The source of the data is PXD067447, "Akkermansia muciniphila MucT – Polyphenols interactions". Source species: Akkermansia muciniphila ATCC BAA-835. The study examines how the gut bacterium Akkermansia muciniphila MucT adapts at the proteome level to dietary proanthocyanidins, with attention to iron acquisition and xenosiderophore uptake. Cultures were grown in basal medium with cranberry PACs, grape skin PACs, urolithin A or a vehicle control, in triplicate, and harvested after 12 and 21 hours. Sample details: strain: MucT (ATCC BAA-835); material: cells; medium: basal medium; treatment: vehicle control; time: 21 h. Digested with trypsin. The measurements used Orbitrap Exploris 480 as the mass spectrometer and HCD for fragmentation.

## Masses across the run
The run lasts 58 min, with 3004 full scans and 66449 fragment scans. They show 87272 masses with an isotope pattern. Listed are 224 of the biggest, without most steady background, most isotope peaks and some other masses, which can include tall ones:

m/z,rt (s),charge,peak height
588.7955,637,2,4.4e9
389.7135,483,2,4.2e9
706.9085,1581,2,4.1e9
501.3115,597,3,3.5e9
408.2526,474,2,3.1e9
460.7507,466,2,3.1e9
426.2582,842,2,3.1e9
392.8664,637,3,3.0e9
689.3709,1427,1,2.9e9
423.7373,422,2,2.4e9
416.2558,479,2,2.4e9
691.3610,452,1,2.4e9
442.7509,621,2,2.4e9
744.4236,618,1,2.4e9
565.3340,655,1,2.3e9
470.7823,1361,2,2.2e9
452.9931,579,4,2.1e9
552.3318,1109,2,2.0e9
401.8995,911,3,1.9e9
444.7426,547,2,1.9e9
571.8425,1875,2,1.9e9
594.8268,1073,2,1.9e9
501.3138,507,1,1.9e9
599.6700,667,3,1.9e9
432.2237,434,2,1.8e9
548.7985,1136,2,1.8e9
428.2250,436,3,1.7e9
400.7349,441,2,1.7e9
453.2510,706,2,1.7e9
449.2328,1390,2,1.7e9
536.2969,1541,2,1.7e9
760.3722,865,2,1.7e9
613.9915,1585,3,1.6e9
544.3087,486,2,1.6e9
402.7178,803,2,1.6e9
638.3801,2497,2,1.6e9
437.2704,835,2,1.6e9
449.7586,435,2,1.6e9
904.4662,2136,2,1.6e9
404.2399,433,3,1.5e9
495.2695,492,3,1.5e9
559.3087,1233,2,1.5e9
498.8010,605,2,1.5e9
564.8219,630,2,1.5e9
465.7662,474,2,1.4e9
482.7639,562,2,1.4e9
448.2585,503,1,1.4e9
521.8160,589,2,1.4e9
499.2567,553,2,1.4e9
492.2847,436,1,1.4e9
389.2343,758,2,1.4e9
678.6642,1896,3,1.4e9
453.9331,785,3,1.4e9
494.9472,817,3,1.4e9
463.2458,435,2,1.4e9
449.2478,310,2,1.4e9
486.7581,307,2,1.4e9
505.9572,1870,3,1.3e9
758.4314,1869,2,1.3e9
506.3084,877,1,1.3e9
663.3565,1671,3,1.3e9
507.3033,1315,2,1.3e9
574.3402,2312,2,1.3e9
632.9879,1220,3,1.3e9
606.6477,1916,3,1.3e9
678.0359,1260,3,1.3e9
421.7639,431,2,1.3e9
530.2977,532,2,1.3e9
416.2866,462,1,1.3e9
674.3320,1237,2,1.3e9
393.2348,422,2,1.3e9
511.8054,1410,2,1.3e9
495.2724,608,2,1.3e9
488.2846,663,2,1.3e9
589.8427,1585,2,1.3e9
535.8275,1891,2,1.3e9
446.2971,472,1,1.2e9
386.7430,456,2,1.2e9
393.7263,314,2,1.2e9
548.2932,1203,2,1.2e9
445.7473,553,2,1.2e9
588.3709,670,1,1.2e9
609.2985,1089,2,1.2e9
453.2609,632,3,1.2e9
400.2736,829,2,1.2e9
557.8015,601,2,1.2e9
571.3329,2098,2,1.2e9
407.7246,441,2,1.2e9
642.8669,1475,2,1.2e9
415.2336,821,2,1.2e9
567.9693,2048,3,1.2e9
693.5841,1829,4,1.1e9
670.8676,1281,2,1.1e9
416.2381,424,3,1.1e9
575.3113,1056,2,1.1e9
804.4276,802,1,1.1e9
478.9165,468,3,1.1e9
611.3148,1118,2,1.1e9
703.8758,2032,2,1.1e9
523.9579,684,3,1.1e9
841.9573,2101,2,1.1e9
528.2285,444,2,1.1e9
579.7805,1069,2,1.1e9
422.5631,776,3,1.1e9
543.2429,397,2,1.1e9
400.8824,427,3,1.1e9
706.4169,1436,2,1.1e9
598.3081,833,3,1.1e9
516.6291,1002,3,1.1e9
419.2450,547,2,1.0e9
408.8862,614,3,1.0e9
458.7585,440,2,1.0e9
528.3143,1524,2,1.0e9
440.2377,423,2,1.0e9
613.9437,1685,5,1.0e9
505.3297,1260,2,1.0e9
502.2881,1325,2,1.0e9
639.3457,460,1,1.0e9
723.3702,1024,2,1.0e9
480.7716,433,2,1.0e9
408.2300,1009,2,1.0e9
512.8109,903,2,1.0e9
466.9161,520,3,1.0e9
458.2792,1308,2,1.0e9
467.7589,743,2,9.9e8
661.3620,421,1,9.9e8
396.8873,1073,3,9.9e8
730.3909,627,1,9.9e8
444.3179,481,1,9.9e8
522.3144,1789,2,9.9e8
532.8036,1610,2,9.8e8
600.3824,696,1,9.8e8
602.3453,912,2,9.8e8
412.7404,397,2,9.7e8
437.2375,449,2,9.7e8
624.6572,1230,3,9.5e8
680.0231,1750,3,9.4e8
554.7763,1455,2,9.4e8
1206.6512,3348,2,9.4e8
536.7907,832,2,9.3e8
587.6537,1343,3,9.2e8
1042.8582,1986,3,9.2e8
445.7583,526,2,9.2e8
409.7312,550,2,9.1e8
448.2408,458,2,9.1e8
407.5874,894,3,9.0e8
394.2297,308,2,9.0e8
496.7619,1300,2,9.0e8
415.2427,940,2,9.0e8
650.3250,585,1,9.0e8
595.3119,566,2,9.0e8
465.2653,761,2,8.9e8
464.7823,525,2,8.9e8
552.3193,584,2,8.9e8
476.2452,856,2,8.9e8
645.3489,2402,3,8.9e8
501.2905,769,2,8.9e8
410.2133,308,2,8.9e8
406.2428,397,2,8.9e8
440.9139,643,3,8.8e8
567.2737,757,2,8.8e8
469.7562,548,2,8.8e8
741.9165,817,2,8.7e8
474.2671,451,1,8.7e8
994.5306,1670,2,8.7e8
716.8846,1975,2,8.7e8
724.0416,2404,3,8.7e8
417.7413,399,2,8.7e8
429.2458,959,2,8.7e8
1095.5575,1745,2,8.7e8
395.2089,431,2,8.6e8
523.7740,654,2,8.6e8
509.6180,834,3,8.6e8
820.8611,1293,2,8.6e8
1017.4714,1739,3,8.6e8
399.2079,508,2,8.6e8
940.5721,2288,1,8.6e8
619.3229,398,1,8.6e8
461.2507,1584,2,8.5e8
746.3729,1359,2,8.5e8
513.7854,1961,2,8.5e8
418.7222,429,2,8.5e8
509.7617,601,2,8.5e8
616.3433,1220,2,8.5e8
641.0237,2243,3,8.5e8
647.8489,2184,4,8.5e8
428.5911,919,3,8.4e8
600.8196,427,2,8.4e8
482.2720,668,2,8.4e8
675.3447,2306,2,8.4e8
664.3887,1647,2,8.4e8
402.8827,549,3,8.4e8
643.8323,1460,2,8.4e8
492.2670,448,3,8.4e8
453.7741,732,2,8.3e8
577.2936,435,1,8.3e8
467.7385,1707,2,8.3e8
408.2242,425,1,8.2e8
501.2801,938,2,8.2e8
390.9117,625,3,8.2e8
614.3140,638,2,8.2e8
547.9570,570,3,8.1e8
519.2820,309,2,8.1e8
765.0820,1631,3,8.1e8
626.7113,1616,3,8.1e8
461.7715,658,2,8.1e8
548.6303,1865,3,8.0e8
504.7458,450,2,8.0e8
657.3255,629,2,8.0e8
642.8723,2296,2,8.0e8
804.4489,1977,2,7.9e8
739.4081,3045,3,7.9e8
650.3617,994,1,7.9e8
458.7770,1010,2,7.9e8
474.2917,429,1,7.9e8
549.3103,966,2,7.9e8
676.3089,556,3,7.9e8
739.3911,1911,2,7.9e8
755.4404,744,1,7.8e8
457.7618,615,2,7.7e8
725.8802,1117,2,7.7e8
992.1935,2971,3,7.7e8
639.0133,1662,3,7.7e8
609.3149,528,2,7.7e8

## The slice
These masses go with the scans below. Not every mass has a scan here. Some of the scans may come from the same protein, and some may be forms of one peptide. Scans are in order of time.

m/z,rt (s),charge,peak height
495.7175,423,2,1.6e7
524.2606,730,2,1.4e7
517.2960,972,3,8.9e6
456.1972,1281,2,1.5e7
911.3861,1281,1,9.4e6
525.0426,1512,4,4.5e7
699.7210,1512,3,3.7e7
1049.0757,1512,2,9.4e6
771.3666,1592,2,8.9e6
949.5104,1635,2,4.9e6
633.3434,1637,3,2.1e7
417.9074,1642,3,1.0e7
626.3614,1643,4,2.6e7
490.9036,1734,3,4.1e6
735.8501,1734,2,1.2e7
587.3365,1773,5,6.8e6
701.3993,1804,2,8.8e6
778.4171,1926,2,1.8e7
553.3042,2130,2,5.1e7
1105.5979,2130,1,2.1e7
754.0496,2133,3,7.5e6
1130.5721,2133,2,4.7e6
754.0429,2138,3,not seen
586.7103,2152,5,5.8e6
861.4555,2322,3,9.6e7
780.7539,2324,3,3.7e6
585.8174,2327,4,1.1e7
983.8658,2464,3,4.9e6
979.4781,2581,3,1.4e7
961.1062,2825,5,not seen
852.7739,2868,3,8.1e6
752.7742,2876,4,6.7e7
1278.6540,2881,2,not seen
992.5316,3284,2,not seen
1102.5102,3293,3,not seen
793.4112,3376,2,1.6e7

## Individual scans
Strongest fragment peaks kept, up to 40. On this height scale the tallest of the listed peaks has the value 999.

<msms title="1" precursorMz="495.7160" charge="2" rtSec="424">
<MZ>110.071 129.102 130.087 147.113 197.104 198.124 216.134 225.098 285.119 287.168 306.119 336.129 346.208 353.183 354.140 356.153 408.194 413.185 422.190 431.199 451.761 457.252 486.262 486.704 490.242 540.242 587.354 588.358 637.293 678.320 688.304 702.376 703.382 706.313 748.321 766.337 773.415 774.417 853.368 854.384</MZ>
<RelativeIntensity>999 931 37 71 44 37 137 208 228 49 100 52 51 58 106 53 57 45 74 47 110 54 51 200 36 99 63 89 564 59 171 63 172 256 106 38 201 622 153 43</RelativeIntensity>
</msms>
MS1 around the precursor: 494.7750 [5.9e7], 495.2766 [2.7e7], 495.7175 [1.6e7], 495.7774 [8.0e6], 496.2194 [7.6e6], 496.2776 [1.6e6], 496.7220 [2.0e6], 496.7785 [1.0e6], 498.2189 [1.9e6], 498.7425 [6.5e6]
Candidates, best first:
  HSEPPSAHE [high, 99%]
Identified fragments: 110.071 = imm H, 197.104 = a2, 225.098 = b2, 285.119 = y2, 336.129 = b3-H2O, 353.183 = internal PPSA, 354.140 = b3, 356.153 = y3, 413.185 = b8-H2O++, 422.190 = b8++, 490.242 = internal PPSAH, 540.242 = y5, 637.293 = y6, 678.320 = a7, 688.304 = b7-H2O, 706.313 = b7, 748.321 = y7-H2O, 766.337 = y7, 853.368 = y8
Another precursor seems to contribute: SKADIQQAK, 2+, precursor 494.77. Ions: 147.113 = y1, 216.134 = b2, 346.208 = y3, 587.354 = y5, 702.376 = y6, 773.415 = y7

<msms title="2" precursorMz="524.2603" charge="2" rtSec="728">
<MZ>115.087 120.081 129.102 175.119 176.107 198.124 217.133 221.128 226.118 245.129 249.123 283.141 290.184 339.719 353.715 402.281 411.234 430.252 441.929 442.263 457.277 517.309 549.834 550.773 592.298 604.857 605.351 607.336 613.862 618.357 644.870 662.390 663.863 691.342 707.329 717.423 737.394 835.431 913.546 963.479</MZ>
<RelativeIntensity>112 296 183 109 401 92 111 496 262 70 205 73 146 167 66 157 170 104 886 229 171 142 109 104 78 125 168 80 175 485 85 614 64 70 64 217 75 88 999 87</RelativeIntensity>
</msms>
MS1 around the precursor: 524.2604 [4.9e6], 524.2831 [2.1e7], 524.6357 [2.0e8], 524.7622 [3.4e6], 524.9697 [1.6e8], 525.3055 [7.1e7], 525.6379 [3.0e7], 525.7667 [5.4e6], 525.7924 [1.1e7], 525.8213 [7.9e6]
Candidates, best first:
  AADVEAC(+71.04)VAK [very low, 30%]
Identified fragments: 115.087 = a2, 129.102 = y1-H2O, 691.342 = y6

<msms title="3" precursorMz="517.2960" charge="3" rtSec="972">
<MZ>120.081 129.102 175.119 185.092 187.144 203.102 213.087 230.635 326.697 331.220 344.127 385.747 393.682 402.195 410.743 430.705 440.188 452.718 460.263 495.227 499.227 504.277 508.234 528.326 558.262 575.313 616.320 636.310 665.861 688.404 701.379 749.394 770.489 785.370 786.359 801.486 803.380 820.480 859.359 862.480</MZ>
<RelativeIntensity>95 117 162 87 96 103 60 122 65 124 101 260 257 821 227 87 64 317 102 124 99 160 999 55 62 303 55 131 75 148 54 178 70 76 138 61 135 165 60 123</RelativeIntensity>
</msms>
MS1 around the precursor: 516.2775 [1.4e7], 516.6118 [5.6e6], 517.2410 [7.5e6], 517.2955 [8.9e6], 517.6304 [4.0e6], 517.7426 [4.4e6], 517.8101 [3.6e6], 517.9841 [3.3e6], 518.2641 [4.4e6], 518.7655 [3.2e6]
Candidates, best first:
  SQHSPVILIAGGKDK [fairly high, 90%]
Identified fragments: 129.102 = y1-H2O, 440.188 = b4, 504.277 = y5, 575.313 = y6, 636.310 = b6, 688.404 = y7, 749.394 = b7, 801.486 = y8, 862.480 = b8

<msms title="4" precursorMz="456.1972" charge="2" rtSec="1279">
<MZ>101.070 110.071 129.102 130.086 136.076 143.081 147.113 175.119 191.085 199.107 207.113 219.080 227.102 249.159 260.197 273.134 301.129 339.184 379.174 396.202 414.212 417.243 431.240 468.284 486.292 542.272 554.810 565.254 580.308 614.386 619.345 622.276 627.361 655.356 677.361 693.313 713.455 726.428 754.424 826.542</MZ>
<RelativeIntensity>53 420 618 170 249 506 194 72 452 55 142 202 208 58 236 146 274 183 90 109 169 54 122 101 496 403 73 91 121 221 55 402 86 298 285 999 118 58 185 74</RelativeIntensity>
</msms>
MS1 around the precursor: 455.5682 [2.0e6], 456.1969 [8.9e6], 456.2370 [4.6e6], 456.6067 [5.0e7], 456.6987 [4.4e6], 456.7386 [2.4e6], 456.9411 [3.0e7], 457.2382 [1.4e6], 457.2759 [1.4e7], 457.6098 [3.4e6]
Candidates, best first:
  SMAGWTCR [high, 99%]
Identified fragments: 175.119 = y1, 191.085 = a2, 219.080 = b2, 379.174 = y3, 565.254 = y4, 622.276 = y5, 693.313 = y6
Another precursor seems to contribute: HYLQLVKPELK, 3+, precursor 456.61. Ions: 147.113 = y1, 260.197 = y2, 301.129 = b2, 414.212 = b3, 486.292 = y4, 542.272 = b4, 614.386 = y5, 655.356 = b5, 713.455 = y6, 754.424 = b6, 826.542 = y7

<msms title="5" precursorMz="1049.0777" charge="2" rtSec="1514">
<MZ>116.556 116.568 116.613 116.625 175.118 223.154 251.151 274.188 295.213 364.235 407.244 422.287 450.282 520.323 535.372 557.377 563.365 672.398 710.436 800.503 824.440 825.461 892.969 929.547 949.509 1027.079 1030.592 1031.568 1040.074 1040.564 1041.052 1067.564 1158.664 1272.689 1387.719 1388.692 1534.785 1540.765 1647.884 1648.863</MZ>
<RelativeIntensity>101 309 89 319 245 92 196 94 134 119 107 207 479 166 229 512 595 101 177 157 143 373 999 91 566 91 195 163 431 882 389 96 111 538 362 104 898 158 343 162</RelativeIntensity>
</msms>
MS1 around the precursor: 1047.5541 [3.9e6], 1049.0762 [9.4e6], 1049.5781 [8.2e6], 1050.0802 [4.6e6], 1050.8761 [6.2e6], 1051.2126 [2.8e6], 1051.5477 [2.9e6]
Candidates, best first:
  AKLHIFDNQTEKDLAVVR [high, 99%]
Identified fragments: 175.118 = y1, 223.154 = internal LH-CO, 251.151 = internal LH, 274.188 = y2, 295.213 = b3-H2O, 364.235 = internal LHI, 422.287 = a4, 450.282 = b4, 535.372 = a5, 557.377 = y5, 563.365 = b5, 672.398 = y6, 710.436 = b6, 800.503 = y7, 824.440 = y14++, 825.461 = b7, 892.969 = y15++, 929.547 = y8, 949.509 = y16++, 1030.592 = y9, 1040.074 = p-H2O++, 1040.564 = p-NH3++, 1067.564 = b9, 1272.689 = y11, 1387.719 = y12, 1534.785 = y13, 1540.765 = b13, 1647.884 = y14

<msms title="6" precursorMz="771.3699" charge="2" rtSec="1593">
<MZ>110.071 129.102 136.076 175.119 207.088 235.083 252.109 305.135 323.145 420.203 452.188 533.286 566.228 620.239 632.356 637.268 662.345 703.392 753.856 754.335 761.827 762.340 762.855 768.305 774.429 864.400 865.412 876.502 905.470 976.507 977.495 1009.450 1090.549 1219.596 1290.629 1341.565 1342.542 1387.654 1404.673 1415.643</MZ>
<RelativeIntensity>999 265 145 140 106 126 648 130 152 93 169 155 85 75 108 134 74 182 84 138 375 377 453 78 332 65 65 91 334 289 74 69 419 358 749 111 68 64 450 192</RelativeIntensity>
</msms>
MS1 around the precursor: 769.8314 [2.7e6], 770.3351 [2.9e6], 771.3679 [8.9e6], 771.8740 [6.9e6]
Candidates, best first:
  HNAENAMAAVLAC(+71.04)R [medium, 75%]
Identified fragments: 110.071 = imm H, 175.119 = y1, 235.083 = b2-NH3, 252.109 = b2, 305.135 = b3-H2O, 323.145 = b3, 420.203 = y3, 452.188 = b4, 533.286 = y4, 566.228 = b5, 620.239 = b6-NH3, 632.356 = y5, 637.268 = b6, 703.392 = y6, 762.855 = p-NH3++, 768.305 = b7, 774.429 = y7, 905.470 = y8, 976.507 = y9, 1009.450 = b10, 1090.549 = y10, 1219.596 = y11, 1290.629 = y12, 1387.654 = y13-NH3, 1404.673 = y13

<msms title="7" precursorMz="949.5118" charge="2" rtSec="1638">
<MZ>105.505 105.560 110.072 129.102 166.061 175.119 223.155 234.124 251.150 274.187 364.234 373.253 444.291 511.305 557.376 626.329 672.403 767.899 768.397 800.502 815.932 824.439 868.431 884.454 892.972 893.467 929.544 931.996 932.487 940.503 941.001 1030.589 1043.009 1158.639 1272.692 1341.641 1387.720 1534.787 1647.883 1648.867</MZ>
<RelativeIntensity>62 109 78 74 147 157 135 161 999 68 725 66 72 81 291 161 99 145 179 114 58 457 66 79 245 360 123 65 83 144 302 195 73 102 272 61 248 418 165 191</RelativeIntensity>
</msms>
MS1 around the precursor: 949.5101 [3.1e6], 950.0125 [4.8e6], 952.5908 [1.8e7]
Against scan 5, this peptide measures about 199.13 Da lighter. Recurring here: scan 5's y8, y9, y11, y12, y13, y14, y14++ and y15++. Moved by the same mass: that scan's b4 to 251.150 (b2 here), b5 to 364.234 (b3 here), b6 to 511.305 (b4 here), b7 to 626.329 (b5 here), b9 to 868.431 (b7 here).
Candidates, best first:
  LHIFDNQTEKDLAVVR [high, 99%]
Identified fragments: 110.072 = imm H, 175.119 = y1, 223.155 = a2, 251.150 = b2, 274.187 = y2, 364.234 = b3, 373.253 = y3, 444.291 = y4, 511.305 = b4, 557.376 = y5, 626.329 = b5, 672.403 = y6, 767.899 = y13++, 768.397 = y13++ isotope, 800.502 = y7, 815.932 = y14-NH3++, 824.439 = y14++, 868.431 = b7, 884.454 = y15-NH3++, 892.972 = y15++, 893.467 = y15++ isotope, 929.544 = y8, 940.503 = p-H2O++, 941.001 = p-NH3++, 1030.589 = y9, 1158.639 = y10, 1272.692 = y11, 1341.641 = b11, 1387.720 = y12, 1534.787 = y13, 1647.883 = y14

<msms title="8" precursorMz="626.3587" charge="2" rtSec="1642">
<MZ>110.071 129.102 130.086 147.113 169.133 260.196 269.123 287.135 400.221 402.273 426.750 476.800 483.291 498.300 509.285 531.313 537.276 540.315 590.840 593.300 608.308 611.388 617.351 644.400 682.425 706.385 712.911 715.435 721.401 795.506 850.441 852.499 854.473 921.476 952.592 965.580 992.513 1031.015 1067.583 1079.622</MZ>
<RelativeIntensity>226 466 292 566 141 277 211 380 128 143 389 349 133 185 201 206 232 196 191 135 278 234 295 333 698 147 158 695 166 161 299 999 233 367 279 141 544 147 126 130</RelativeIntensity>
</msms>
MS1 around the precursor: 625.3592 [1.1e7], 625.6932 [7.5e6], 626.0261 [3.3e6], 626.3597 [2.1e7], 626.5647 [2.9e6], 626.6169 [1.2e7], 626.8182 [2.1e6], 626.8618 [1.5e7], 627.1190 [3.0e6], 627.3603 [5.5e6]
Candidates, best first:
  ATNLHALEAALK [high, 99%]
Identified fragments: 110.071 = imm H, 129.102 = y1-H2O, 130.086 = y1-NH3, 147.113 = y1, 260.196 = y2, 269.123 = b3-H2O, 287.135 = b3, 400.221 = b4, 402.273 = y4, 426.750 = y8++, 483.291 = y9++, 509.285 = a5, 531.313 = y5, 537.276 = b5, 540.315 = y10++, 590.840 = y11++, 608.308 = b6, 617.351 = p-H2O++, 644.400 = y6, 715.435 = y7, 721.401 = b7, 850.441 = b8, 852.499 = y8, 921.476 = b9, 965.580 = y9, 992.513 = b10, 1079.622 = y10
Another precursor seems to contribute: DRLIIAIGPETQKDPTRPLQIK, 4+, precursor 626.37. Ions: 498.300 = b4, 611.388 = b5, 682.425 = b6, 795.506 = b7, 952.592 = y8

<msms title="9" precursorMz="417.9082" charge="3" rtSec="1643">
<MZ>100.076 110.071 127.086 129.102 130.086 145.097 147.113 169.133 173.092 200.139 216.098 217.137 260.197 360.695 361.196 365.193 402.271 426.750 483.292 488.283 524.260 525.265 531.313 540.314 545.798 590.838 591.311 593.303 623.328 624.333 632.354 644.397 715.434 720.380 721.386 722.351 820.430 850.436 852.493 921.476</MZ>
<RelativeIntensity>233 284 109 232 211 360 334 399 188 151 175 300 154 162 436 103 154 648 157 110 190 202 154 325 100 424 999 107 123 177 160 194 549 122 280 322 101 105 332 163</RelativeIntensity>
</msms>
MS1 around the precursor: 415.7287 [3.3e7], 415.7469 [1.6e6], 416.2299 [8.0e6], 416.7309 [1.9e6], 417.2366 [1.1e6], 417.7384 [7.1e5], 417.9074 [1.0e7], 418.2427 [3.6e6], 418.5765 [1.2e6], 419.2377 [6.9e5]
The same neutral mass as scan 8, in a different charge state and at about the same time. The peaks in common include scan 8's y5, y6, y7, y8, y8++, y9++, y10++ and y11++.
Candidates, best first:
  ATNLHALEAALK [high, 99%]
Identified fragments: 110.071 = imm H, 129.102 = y1-H2O, 130.086 = y1-NH3, 145.097 = a2, 147.113 = y1, 173.092 = b2, 216.098 = internal TN, 260.197 = y2, 365.193 = internal NLH, 402.271 = y4, 426.750 = y8++, 483.292 = y9++, 531.313 = y5, 540.314 = y10++, 590.838 = y11++, 644.397 = y6, 715.434 = y7, 850.436 = b8, 852.493 = y8, 921.476 = b9

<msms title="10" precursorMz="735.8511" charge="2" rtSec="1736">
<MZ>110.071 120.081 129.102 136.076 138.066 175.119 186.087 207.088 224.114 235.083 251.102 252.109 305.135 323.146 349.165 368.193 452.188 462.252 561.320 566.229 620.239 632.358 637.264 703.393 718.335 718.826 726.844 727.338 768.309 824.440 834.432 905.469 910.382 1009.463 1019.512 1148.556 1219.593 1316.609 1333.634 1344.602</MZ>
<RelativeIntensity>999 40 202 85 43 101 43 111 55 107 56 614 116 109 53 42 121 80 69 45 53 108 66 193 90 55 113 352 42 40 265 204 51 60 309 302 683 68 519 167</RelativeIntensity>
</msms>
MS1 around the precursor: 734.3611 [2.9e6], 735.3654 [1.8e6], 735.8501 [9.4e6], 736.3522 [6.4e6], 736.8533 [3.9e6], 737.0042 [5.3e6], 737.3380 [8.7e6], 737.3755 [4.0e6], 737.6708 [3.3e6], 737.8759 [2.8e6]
Candidates, best first:
  HNAENAMAAVLACR [high, 99%]
Identified fragments: 110.071 = imm H, 175.119 = y1, 186.087 = internal NA, 224.114 = a2, 235.083 = b2-NH3, 252.109 = b2, 305.135 = b3-H2O, 323.146 = b3, 349.165 = y3, 452.188 = b4, 462.252 = y4, 561.320 = y5, 566.229 = b5, 620.239 = b6-NH3, 632.358 = y6, 637.264 = b6, 703.393 = y7, 726.844 = p-H2O++, 727.338 = p-NH3++, 768.309 = b7, 834.432 = y8, 905.469 = y9, 910.382 = b9, 1019.512 = y10, 1148.556 = y11, 1219.593 = y12, 1316.609 = y13-NH3, 1333.634 = y13

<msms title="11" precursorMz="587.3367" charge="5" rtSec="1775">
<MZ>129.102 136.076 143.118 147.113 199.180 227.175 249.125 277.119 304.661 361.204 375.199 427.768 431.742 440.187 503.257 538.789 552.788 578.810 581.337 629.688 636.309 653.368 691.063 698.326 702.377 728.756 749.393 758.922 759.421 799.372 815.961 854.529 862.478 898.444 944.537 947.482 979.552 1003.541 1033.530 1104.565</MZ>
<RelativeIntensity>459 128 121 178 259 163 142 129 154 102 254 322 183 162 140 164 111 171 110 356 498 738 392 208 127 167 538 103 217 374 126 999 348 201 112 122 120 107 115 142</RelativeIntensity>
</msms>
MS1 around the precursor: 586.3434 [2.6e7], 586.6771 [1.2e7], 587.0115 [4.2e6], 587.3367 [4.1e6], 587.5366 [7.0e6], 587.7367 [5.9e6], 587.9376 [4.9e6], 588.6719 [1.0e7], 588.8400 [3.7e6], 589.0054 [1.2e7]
Against scan 3, the neutral mass is about 1382.78 Da heavier. Recurring here: that scan's b4, b6, b7 and b8.
Candidates, best first:
  SQHSPVILIAGGKDKGLDYVPLRPMLK [fairly high, 90%]
Identified fragments: 129.102 = y1-H2O, 136.076 = imm Y, 147.113 = y1, 199.180 = internal IL-CO, 227.175 = internal IL, 375.199 = b7++, 427.768 = y7++, 431.742 = b8++, 440.187 = b4, 629.688 = y17+++, 636.309 = b6, 653.368 = y18+++, 691.063 = y19+++, 728.756 = y20+++, 749.393 = b7, 854.529 = y7, 862.478 = b8, 979.552 = y18++

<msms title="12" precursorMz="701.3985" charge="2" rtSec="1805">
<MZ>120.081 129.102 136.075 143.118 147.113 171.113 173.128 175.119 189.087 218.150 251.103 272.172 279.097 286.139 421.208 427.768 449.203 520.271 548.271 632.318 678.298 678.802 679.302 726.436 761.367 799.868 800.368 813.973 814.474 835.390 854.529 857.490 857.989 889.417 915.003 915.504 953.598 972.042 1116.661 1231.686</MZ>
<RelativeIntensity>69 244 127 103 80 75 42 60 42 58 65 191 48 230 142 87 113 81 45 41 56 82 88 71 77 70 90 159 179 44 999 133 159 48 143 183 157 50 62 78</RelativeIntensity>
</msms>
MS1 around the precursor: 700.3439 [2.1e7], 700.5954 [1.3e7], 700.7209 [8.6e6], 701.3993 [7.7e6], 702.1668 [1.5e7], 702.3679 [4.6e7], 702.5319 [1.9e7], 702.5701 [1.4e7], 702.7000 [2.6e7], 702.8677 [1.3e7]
Against scan 11, this peptide measures about 1530.86 Da lighter. Recurring here: that scan's y1, y7 and y7++.
Candidates, best first:
  GLDYVPLRPMLK [fairly high, 90%]
Identified fragments: 129.102 = y1-H2O, 136.075 = imm Y, 143.118 = a2, 147.113 = y1, 171.113 = b2, 251.103 = internal DY-CO, 279.097 = internal DY, 286.139 = b3, 421.208 = a4, 427.768 = y7++, 449.203 = b4, 548.271 = b5, 854.529 = y7, 953.598 = y8, 1116.661 = y9, 1231.686 = y10

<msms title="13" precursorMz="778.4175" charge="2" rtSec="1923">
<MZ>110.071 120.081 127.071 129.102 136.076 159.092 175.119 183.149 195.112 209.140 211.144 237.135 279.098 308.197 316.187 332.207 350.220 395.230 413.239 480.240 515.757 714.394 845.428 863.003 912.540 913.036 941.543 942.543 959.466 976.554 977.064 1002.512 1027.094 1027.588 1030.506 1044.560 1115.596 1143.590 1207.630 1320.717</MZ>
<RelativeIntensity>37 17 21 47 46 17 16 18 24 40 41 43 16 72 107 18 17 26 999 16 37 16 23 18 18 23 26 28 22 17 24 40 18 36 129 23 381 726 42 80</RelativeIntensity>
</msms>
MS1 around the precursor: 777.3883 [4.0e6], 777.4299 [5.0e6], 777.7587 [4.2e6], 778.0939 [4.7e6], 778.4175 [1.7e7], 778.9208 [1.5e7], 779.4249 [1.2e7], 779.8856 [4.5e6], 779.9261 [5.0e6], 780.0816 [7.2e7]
Candidates, best first:
  GQAFRDAVNALPPLS [fairly high, 90%]
Identified fragments: 120.081 = imm F, 183.149 = internal LP-CO, 195.112 = internal PP, 211.144 = internal LP, 308.197 = internal LPP, 316.187 = y3, 395.230 = y4-H2O, 413.239 = y4, 480.240 = b9++, 515.757 = b10++, 845.428 = b8, 959.466 = b9, 1002.512 = a10, 1030.506 = b10, 1115.596 = a11, 1143.590 = b11

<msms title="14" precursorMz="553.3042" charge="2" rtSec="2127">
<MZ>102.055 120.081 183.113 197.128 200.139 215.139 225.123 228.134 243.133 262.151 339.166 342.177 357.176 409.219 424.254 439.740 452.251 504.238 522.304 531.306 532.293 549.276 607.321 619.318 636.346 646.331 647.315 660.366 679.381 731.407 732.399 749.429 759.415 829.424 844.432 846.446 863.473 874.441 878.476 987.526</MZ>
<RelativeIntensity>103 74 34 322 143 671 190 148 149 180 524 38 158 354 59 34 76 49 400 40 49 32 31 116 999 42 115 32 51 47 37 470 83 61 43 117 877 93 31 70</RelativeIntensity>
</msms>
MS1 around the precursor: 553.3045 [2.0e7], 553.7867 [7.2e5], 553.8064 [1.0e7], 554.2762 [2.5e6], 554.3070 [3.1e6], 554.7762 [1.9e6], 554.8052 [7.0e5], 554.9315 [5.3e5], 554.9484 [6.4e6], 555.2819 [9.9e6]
Candidates, best first:
  ELNLNLFRS [high, 99%]
Identified fragments: 102.055 = a1, 120.081 = imm F, 200.139 = internal LN-CO, 215.139 = a2, 225.123 = b2-H2O, 228.134 = internal LN, 243.133 = b2, 262.151 = y2, 339.166 = b3-H2O, 342.177 = internal NLN, 357.176 = b3, 409.219 = y3, 452.251 = b4-H2O, 522.304 = y4, 531.306 = internal NLFR, 619.318 = y5-NH3, 636.346 = y5, 679.381 = b6-H2O, 732.399 = y6-NH3, 749.429 = y6, 846.446 = y7-NH3, 863.473 = y7

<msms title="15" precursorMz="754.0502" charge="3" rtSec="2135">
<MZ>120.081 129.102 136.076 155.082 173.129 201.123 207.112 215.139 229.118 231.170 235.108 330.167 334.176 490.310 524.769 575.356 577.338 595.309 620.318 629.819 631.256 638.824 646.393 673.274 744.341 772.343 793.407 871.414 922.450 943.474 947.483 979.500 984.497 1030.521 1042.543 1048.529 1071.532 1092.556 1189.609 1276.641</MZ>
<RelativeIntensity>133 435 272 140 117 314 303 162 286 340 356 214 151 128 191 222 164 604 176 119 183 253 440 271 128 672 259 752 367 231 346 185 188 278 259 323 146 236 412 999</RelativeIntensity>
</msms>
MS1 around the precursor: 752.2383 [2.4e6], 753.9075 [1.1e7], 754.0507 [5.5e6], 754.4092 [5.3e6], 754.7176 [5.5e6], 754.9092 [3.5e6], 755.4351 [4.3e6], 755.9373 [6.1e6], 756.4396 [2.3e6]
Candidates, best first:
  AFHADMVVISPGIETDSPFVK [high, 99%]
Identified fragments: 120.081 = imm F, 129.102 = y1-H2O, 155.082 = internal PG, 173.129 = internal IS-CO, 201.123 = internal IS, 577.338 = y5, 595.309 = y11++, 629.819 = y12-H2O++, 638.824 = y12++, 673.274 = b6, 772.343 = b7, 793.407 = y7, 871.414 = b8, 922.450 = y8, 984.497 = b9, 1071.532 = b10, 1092.556 = y10, 1189.609 = y11, 1276.641 = y12

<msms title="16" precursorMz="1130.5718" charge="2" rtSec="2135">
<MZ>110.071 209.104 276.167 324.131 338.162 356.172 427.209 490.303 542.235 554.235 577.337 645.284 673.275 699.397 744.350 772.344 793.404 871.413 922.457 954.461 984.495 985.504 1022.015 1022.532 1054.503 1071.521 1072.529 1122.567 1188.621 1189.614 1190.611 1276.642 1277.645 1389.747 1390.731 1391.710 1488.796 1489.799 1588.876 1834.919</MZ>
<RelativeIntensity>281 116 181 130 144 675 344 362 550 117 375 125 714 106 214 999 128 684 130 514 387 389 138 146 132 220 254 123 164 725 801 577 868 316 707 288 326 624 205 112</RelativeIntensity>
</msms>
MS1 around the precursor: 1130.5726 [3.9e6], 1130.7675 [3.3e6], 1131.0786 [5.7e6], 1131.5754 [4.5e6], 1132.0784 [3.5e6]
The same neutral mass as scan 15, at another charge and at about the same time. Shared peaks include scan 15's b8, b9, b10, y5, y7, y8, y11 and y12.
Candidates, best first:
  AFHADMVVISPGIETDSPFVK [high, 99%]
Identified fragments: 110.071 = imm H, 209.104 = internal HA, 324.131 = internal HAD, 338.162 = b3-H2O, 356.172 = b3, 427.209 = b4, 490.303 = y4, 542.235 = b5, 577.337 = y5, 645.284 = a6, 673.275 = b6, 744.350 = a7, 772.344 = b7, 793.404 = y7, 871.413 = b8, 922.457 = y8, 984.495 = b9, 985.504 = b9 isotope, 1071.521 = b10, 1072.529 = b10 isotope, 1189.614 = y11, 1190.611 = y11 isotope, 1276.642 = y12, 1277.645 = y12 isotope, 1488.796 = y14

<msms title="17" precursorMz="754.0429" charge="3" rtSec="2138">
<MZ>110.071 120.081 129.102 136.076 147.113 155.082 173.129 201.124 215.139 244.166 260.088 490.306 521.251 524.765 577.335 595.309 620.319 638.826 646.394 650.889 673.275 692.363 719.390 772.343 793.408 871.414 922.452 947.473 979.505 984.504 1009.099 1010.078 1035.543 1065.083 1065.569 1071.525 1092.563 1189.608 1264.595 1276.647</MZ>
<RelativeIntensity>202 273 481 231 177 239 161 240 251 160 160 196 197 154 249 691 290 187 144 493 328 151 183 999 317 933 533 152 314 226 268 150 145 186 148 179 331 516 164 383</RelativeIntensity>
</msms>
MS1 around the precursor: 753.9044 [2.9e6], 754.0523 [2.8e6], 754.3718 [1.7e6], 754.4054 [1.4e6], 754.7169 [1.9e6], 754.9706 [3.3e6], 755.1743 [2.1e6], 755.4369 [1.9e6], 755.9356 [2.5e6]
The same precursor as scan 15 and at about the same time. Shared peaks include that scan's y5, y7, y8, y10, y11, y11++, y12 and y12++.
Candidates, best first:
  AFHADMVVISPGIETDSPFVK [fairly high, 90%]
Identified fragments: 110.071 = imm H, 120.081 = imm F, 129.102 = y1-H2O, 147.113 = y1, 155.082 = internal PG, 173.129 = internal IS-CO, 201.124 = internal IS, 490.306 = y4, 577.335 = y5, 595.309 = y11++, 638.826 = y12++, 673.275 = b6, 692.363 = y6, 772.343 = b7, 793.408 = y7, 871.414 = b8, 922.452 = y8, 984.504 = b9, 1035.543 = y9, 1071.525 = b10, 1092.563 = y10, 1189.608 = y11, 1276.647 = y12

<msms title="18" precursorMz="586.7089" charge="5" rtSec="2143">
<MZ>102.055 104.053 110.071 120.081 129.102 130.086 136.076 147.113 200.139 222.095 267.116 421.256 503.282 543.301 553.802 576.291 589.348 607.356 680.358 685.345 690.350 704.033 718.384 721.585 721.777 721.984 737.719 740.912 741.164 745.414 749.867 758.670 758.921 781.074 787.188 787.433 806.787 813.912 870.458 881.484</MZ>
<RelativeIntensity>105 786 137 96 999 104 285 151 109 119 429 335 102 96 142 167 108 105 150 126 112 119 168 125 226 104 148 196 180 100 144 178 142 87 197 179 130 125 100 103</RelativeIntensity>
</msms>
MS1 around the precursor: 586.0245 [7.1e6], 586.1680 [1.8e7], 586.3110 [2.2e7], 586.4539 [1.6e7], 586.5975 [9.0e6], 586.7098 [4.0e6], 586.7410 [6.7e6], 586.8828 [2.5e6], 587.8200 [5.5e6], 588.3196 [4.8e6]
Candidates, best first:
  HLGIPAETAAEVLKEFAPPGHRCETVR via the M+1 peak [fairly high, 90%]
Identified fragments: 102.055 = imm E, 110.071 = imm H, 120.081 = imm F, 421.256 = b4, 576.291 = y10++, 589.348 = b6, 680.358 = y18+++, 685.345 = y12++, 704.033 = y19+++, 718.384 = b7, 737.719 = y20+++, 749.867 = y13++, 813.912 = y14++, 870.458 = y15++

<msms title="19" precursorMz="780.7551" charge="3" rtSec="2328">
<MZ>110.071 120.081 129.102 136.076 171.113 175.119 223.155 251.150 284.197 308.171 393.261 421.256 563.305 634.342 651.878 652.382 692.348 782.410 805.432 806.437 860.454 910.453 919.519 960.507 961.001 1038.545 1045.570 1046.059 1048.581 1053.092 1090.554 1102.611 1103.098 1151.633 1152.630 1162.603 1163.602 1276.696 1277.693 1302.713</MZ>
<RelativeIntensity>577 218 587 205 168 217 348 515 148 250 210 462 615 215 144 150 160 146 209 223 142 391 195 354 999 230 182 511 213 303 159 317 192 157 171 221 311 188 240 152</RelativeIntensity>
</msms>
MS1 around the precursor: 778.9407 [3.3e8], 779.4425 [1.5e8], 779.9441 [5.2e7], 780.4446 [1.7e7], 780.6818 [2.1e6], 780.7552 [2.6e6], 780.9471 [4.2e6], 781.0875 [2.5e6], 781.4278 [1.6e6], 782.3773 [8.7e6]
Candidates, best first:
  HLGIPAETAAEVLKEFAPPGHR [fairly high, 90%]
Identified fragments: 110.071 = imm H, 120.081 = imm F, 171.113 = internal LG, 175.119 = y1, 223.155 = a2, 251.150 = b2, 284.197 = internal LGI, 308.171 = b3, 393.261 = a4, 421.256 = b4, 563.305 = y5, 634.342 = y6, 910.453 = y8, 960.507 = y18++, 1038.545 = y9, 1090.554 = b11, 1151.633 = y10, 1152.630 = y10 isotope, 1302.713 = b13

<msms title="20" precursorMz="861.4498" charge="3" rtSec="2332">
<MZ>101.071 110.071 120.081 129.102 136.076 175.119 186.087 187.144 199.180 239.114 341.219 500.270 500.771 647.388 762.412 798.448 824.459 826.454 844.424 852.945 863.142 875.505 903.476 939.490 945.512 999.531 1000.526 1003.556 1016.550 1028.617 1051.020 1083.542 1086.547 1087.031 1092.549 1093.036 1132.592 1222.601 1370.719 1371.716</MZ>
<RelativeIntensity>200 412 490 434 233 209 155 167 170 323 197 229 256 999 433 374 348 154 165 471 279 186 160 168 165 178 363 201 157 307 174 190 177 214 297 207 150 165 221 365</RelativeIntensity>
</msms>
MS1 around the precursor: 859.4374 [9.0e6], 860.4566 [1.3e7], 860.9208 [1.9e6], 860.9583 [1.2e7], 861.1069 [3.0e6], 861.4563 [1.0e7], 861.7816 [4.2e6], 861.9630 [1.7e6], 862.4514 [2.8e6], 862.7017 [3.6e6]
Candidates, best first:
  NAGVITSGTITETGLDLDPAIDGVPR [low, 60%]
Identified fragments: 175.119 = y1, 186.087 = b2, 824.459 = y8, 939.490 = y9

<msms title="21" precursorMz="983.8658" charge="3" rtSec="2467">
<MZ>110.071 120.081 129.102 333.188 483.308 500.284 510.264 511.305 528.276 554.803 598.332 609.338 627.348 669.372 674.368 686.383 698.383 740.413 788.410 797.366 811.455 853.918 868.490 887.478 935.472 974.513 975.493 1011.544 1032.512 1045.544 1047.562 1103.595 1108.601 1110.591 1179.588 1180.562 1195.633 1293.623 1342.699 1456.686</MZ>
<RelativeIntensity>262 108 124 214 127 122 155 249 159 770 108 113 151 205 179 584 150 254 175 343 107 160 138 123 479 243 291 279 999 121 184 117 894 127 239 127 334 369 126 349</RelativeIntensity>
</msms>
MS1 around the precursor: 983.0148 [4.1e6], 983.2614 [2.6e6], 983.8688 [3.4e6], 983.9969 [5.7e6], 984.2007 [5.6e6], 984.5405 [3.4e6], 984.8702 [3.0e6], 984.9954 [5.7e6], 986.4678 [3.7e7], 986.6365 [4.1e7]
Candidates, best first:
  SGVGGGLVAVAPGKLAMAAFSPPLDPAGNTVK [fairly high, 90%]
Identified fragments: 120.081 = imm F, 129.102 = y1-H2O, 500.284 = y5-H2O, 510.264 = b7-H2O, 528.276 = b7, 554.803 = y11++, 609.338 = b8-H2O, 627.348 = b8, 686.383 = y7, 698.383 = b9, 868.490 = b11, 1011.544 = y10, 1108.601 = y11, 1195.633 = y12, 1342.699 = y13
Another precursor seems to contribute: FILHYNFPPFSVGDTGR, 2+, precursor 983.99. Ions: 333.188 = y3, 511.305 = b4, 674.368 = b5, 788.410 = b6, 935.472 = b7, 1032.512 = y10, 1293.623 = y12, 1456.686 = y13

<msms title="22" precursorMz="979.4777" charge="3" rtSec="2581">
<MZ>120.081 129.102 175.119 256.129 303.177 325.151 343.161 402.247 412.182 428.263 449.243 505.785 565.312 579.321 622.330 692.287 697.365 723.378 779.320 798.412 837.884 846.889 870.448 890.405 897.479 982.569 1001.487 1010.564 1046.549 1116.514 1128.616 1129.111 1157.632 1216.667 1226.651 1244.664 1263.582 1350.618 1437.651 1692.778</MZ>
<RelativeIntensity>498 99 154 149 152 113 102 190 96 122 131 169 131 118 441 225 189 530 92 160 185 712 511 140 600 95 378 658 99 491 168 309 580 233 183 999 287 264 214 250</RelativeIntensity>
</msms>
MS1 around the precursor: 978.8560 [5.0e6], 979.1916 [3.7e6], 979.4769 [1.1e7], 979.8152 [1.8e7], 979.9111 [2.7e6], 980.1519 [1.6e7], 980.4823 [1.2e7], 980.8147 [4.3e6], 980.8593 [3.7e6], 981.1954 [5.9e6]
Candidates, best first:
  SLARPGDTVLFSPGTSSFDMFTGYVQR [high, 99%]
Identified fragments: 120.081 = imm F, 175.119 = y1, 256.129 = internal PGT, 303.177 = y2, 343.161 = internal SPGT, 402.247 = y3, 428.263 = b4, 449.243 = b9++, 505.785 = b10++, 565.312 = y4, 579.321 = b11++, 622.330 = y5, 697.365 = b7, 723.378 = y6, 798.412 = b8, 837.884 = y15-H2O++, 846.889 = y15++, 870.448 = y7, 890.405 = y16++, 897.479 = b9, 982.569 = a10, 1001.487 = y8, 1010.564 = b10, 1116.514 = y9, 1157.632 = b11, 1216.667 = a12, 1226.651 = b12-H2O, 1244.664 = b12, 1263.582 = y10, 1350.618 = y11, 1437.651 = y12, 1692.778 = y15

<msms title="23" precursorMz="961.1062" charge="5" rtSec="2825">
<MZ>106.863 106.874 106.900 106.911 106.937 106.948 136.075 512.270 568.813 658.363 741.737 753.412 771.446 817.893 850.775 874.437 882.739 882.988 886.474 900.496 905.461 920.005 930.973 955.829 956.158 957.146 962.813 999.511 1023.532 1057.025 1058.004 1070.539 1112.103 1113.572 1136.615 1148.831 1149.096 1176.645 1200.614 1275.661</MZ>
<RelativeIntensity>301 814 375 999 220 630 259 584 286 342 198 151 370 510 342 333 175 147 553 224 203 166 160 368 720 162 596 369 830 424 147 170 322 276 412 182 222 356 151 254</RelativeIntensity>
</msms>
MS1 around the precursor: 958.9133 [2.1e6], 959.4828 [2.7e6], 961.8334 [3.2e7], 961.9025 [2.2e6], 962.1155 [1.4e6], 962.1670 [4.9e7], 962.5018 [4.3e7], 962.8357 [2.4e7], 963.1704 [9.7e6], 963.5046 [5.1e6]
Candidates, best first: unidentified
Several fragments fit a peptide of similar m/z: LGYPDDLRDYGIGAQILHDLGANQLR, 3+, precursor 961.83. Ions: 658.363 = y6, 771.446 = y7, 886.474 = y8, 1023.532 = y9, 1136.615 = y10

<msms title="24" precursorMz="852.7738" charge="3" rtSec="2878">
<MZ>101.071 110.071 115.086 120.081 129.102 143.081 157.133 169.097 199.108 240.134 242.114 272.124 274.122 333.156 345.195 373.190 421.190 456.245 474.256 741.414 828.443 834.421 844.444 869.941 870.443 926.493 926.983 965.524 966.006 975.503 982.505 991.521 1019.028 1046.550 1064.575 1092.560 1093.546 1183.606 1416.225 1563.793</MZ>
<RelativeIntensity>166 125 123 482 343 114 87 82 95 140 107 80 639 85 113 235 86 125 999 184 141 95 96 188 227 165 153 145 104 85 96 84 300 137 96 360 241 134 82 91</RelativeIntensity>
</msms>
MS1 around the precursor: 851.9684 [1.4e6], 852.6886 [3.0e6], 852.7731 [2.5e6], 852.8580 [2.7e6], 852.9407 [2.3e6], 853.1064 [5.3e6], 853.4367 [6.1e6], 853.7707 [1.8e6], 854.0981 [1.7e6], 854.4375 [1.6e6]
Candidates, best first:
  ACVVFGQIADQLQHAFSPAVPTEK [high, 99%]
Identified fragments: 101.071 = imm Q, 110.071 = imm H, 120.081 = imm F, 129.102 = y1-H2O, 169.097 = internal PA, 199.108 = internal PT, 274.122 = b3, 333.156 = internal FGQ, 345.195 = a4, 373.190 = b4, 456.245 = y4-H2O, 474.256 = y4, 741.414 = y7, 828.443 = y8, 834.421 = y15++, 869.941 = y16++, 870.443 = y16++ isotope, 926.493 = y17++, 975.503 = y9, 1019.028 = y19++, 1046.550 = y10, 1092.560 = y20++, 1183.606 = y11, 1563.793 = b15-H2O

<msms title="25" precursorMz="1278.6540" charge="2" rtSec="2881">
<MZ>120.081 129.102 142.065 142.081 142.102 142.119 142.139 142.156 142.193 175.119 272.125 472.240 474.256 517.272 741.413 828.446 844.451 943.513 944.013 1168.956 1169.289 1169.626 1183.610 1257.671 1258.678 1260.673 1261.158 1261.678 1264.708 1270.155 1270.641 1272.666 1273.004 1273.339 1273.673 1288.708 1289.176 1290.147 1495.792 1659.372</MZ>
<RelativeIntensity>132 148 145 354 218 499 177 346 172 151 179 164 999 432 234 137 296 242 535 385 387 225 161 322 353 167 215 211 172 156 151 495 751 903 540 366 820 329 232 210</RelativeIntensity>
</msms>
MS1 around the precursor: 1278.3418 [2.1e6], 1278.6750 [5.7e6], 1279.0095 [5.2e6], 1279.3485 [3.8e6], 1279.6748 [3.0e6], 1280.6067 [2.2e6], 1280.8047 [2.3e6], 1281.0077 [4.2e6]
Same neutral mass as scan 24, at another charge and at about the same time. Shared peaks include scan 24's y4, y7, y8 and y11.
Candidates, best first:
  ACVVFGQIADQLQHAFSPAVPTEK [low, 60%]
Identified fragments: 120.081 = imm F, 129.102 = y1-H2O, 474.256 = y4, 741.413 = y7, 828.446 = y8, 1183.610 = y11, 1270.155 = p-NH3++
Another precursor seems to contribute: ITDAAIVAAATLSDRYISDRFLPDKAVDLVDEAAAR, 3+, precursor 1278.34. Ions: 175.119 = y1, 472.240 = b5, 517.272 = y5, 844.451 = y8, 1257.671 = y12

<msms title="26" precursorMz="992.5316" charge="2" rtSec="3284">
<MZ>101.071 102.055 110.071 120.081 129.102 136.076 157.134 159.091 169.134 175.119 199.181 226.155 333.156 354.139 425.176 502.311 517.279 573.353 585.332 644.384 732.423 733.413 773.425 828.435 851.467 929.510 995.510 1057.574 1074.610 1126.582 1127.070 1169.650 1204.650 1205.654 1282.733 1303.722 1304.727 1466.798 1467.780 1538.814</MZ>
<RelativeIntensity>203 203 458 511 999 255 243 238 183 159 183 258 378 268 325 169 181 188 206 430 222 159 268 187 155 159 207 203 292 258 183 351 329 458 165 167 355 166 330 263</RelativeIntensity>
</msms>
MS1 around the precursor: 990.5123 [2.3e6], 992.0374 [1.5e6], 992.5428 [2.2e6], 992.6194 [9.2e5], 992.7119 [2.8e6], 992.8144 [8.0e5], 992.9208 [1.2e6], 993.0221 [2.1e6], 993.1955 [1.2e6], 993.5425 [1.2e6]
Candidates, best first:
  AFNLAYVMDLIGMKELR [fairly high, 90%]
Identified fragments: 102.055 = imm E, 120.081 = imm F, 136.076 = imm Y, 175.119 = y1, 333.156 = b3, 517.279 = b5, 733.413 = y6, 1057.574 = y9-NH3, 1074.610 = y9, 1205.654 = y10, 1304.727 = y11, 1467.780 = y12, 1538.814 = y13

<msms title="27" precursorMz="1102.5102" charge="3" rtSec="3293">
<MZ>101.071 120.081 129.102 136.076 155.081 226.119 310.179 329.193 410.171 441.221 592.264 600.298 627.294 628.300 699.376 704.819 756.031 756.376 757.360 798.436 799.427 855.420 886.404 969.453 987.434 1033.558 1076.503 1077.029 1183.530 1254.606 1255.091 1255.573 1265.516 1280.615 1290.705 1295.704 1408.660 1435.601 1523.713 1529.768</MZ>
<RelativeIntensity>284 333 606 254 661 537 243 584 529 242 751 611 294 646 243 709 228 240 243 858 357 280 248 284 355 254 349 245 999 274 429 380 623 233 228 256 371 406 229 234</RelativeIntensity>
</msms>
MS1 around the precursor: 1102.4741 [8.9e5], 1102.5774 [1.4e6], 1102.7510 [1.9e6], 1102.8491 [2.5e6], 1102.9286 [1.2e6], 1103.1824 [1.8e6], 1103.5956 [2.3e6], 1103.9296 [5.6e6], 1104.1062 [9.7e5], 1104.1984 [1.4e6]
Candidates, best first:
  VVKEENVPPILAEMCMSGLYDSTGDWMYK [fairly high, 90%]
Identified fragments: 129.102 = y1-H2O, 136.076 = imm Y, 310.179 = y2, 441.221 = y3, 627.294 = y4, 699.376 = b6, 798.436 = b7, 987.434 = y8, 1265.516 = y10, 1435.601 = y12

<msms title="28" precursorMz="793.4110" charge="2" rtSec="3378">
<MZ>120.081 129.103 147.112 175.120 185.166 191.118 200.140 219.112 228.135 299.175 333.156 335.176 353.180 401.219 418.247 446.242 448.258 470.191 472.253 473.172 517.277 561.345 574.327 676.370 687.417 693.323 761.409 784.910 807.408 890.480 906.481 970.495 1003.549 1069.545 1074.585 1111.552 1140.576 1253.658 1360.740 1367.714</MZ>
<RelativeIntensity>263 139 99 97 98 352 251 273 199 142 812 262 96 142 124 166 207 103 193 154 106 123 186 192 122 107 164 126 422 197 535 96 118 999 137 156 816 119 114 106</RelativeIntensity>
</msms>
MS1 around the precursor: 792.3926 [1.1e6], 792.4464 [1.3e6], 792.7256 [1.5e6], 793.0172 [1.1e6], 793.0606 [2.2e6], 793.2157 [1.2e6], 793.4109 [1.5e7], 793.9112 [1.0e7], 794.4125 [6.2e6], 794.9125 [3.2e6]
Relative to scan 26, this peptide measures about 398.24 Da lighter. Shared peaks include scan 26's b3 and b5. Shifted by that mass: that scan's y6 to 335.176 (y3 here), y9 to 676.370 (y6 here), y10 to 807.408 (y7 here), y11 to 906.481 (y8 here), y12 to 1069.545 (y9 here).
Candidates, best first:
  AFNLAYVMDLIGMK [high, 99%]
Identified fragments: 120.081 = imm F, 129.103 = y1-H2O, 147.112 = y1, 191.118 = a2, 200.140 = internal NL-CO, 219.112 = b2, 228.135 = internal NL, 333.156 = b3, 335.176 = y3, 418.247 = a4, 446.242 = b4, 448.258 = y4, 517.277 = b5, 561.345 = y5, 676.370 = y6, 761.409 = b7-H2O, 784.910 = p-NH3++, 807.408 = y7, 906.481 = y8, 1069.545 = y9, 1140.576 = y10, 1253.658 = y11, 1367.714 = y12

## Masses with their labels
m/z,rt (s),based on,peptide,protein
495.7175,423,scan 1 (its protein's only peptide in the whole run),HSEPPSAHE,Uncharacterized protein (B2UKM7) (rests on one peptide)
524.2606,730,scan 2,AADVEAC(+71.04)VAK (only a guess),"murD, if the peptide is right"
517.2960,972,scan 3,SQHSPVILIAGGKDK,murD
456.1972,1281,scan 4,SMAGWTCR,Lipoprotein (B2UMX4)
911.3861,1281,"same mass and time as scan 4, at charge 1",SMAGWTCR,Lipoprotein (B2UMX4)
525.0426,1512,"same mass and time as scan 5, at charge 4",AKLHIFDNQTEKDLAVVR,murD
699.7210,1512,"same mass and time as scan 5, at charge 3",AKLHIFDNQTEKDLAVVR,murD
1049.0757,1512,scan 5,AKLHIFDNQTEKDLAVVR,murD
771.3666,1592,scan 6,HNAENAMAAVLAC(+71.04)R (uncertain),"murD, if the peptide is right"
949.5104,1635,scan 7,LHIFDNQTEKDLAVVR,murD
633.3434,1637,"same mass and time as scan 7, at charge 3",LHIFDNQTEKDLAVVR,murD
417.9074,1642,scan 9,ATNLHALEAALK,murD
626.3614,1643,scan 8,ATNLHALEAALK,murD
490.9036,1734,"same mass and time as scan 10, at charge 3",HNAENAMAAVLACR,murD
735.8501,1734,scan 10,HNAENAMAAVLACR,murD
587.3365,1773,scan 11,SQHSPVILIAGGKDKGLDYVPLRPMLK,murD
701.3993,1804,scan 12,GLDYVPLRPMLK,murD
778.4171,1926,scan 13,GQAFRDAVNALPPLS,murD
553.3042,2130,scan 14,ELNLNLFRS,glsA
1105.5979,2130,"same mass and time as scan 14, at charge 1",ELNLNLFRS,glsA
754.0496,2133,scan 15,AFHADMVVISPGIETDSPFVK,murD
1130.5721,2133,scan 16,AFHADMVVISPGIETDSPFVK,murD
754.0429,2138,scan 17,AFHADMVVISPGIETDSPFVK,murD
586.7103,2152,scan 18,HLGIPAETAAEVLKEFAPPGHRCETVR via the M+1 peak,murD
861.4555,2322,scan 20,NAGVITSGTITETGLDLDPAIDGVPR (uncertain),"Lipoprotein (B2UMX4), if the peptide is right"
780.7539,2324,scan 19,HLGIPAETAAEVLKEFAPPGHR,murD
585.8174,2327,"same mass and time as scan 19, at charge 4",HLGIPAETAAEVLKEFAPPGHR,murD
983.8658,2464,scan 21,SGVGGGLVAVAPGKLAMAAFSPPLDPAGNTVK,glsA
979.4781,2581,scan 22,SLARPGDTVLFSPGTSSFDMFTGYVQR,murD
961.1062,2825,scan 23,unlabelled,-
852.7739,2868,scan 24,ACVVFGQIADQLQHAFSPAVPTEK,murD
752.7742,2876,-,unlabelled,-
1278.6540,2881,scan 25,ACVVFGQIADQLQHAFSPAVPTEK (uncertain),"murD, if the peptide is right"
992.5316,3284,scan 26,AFNLAYVMDLIGMKELR,glsA (or a close relative)
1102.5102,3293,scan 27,VVKEENVPPILAEMCMSGLYDSTGDWMYK,glsA
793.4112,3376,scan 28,AFNLAYVMDLIGMK,glsA

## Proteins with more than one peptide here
- Scans 3, 5, 7, 8, 9, 10, 11, 12, 13, 15, 16, 17, 18, 19, 22 and 24: 13 peptides of UDP-N-acetylmuramoylalanine--D-glutamate ligase (murD, B2UPV8). These scans cover residues 60-80, 196-213, 263-303, 316-354, 359-382 and 395-436 of its 436 residues. Scans 2, 6 and 25 may belong here too.
- Scans 14, 21, 26, 27 and 28: 5 peptides of Glutaminase (glsA, B2UL96). These scans cover residues 73-89, 228-256, 263-294 and 305-313 of its 313 residues. 1 of the peptides could also come from a close relative.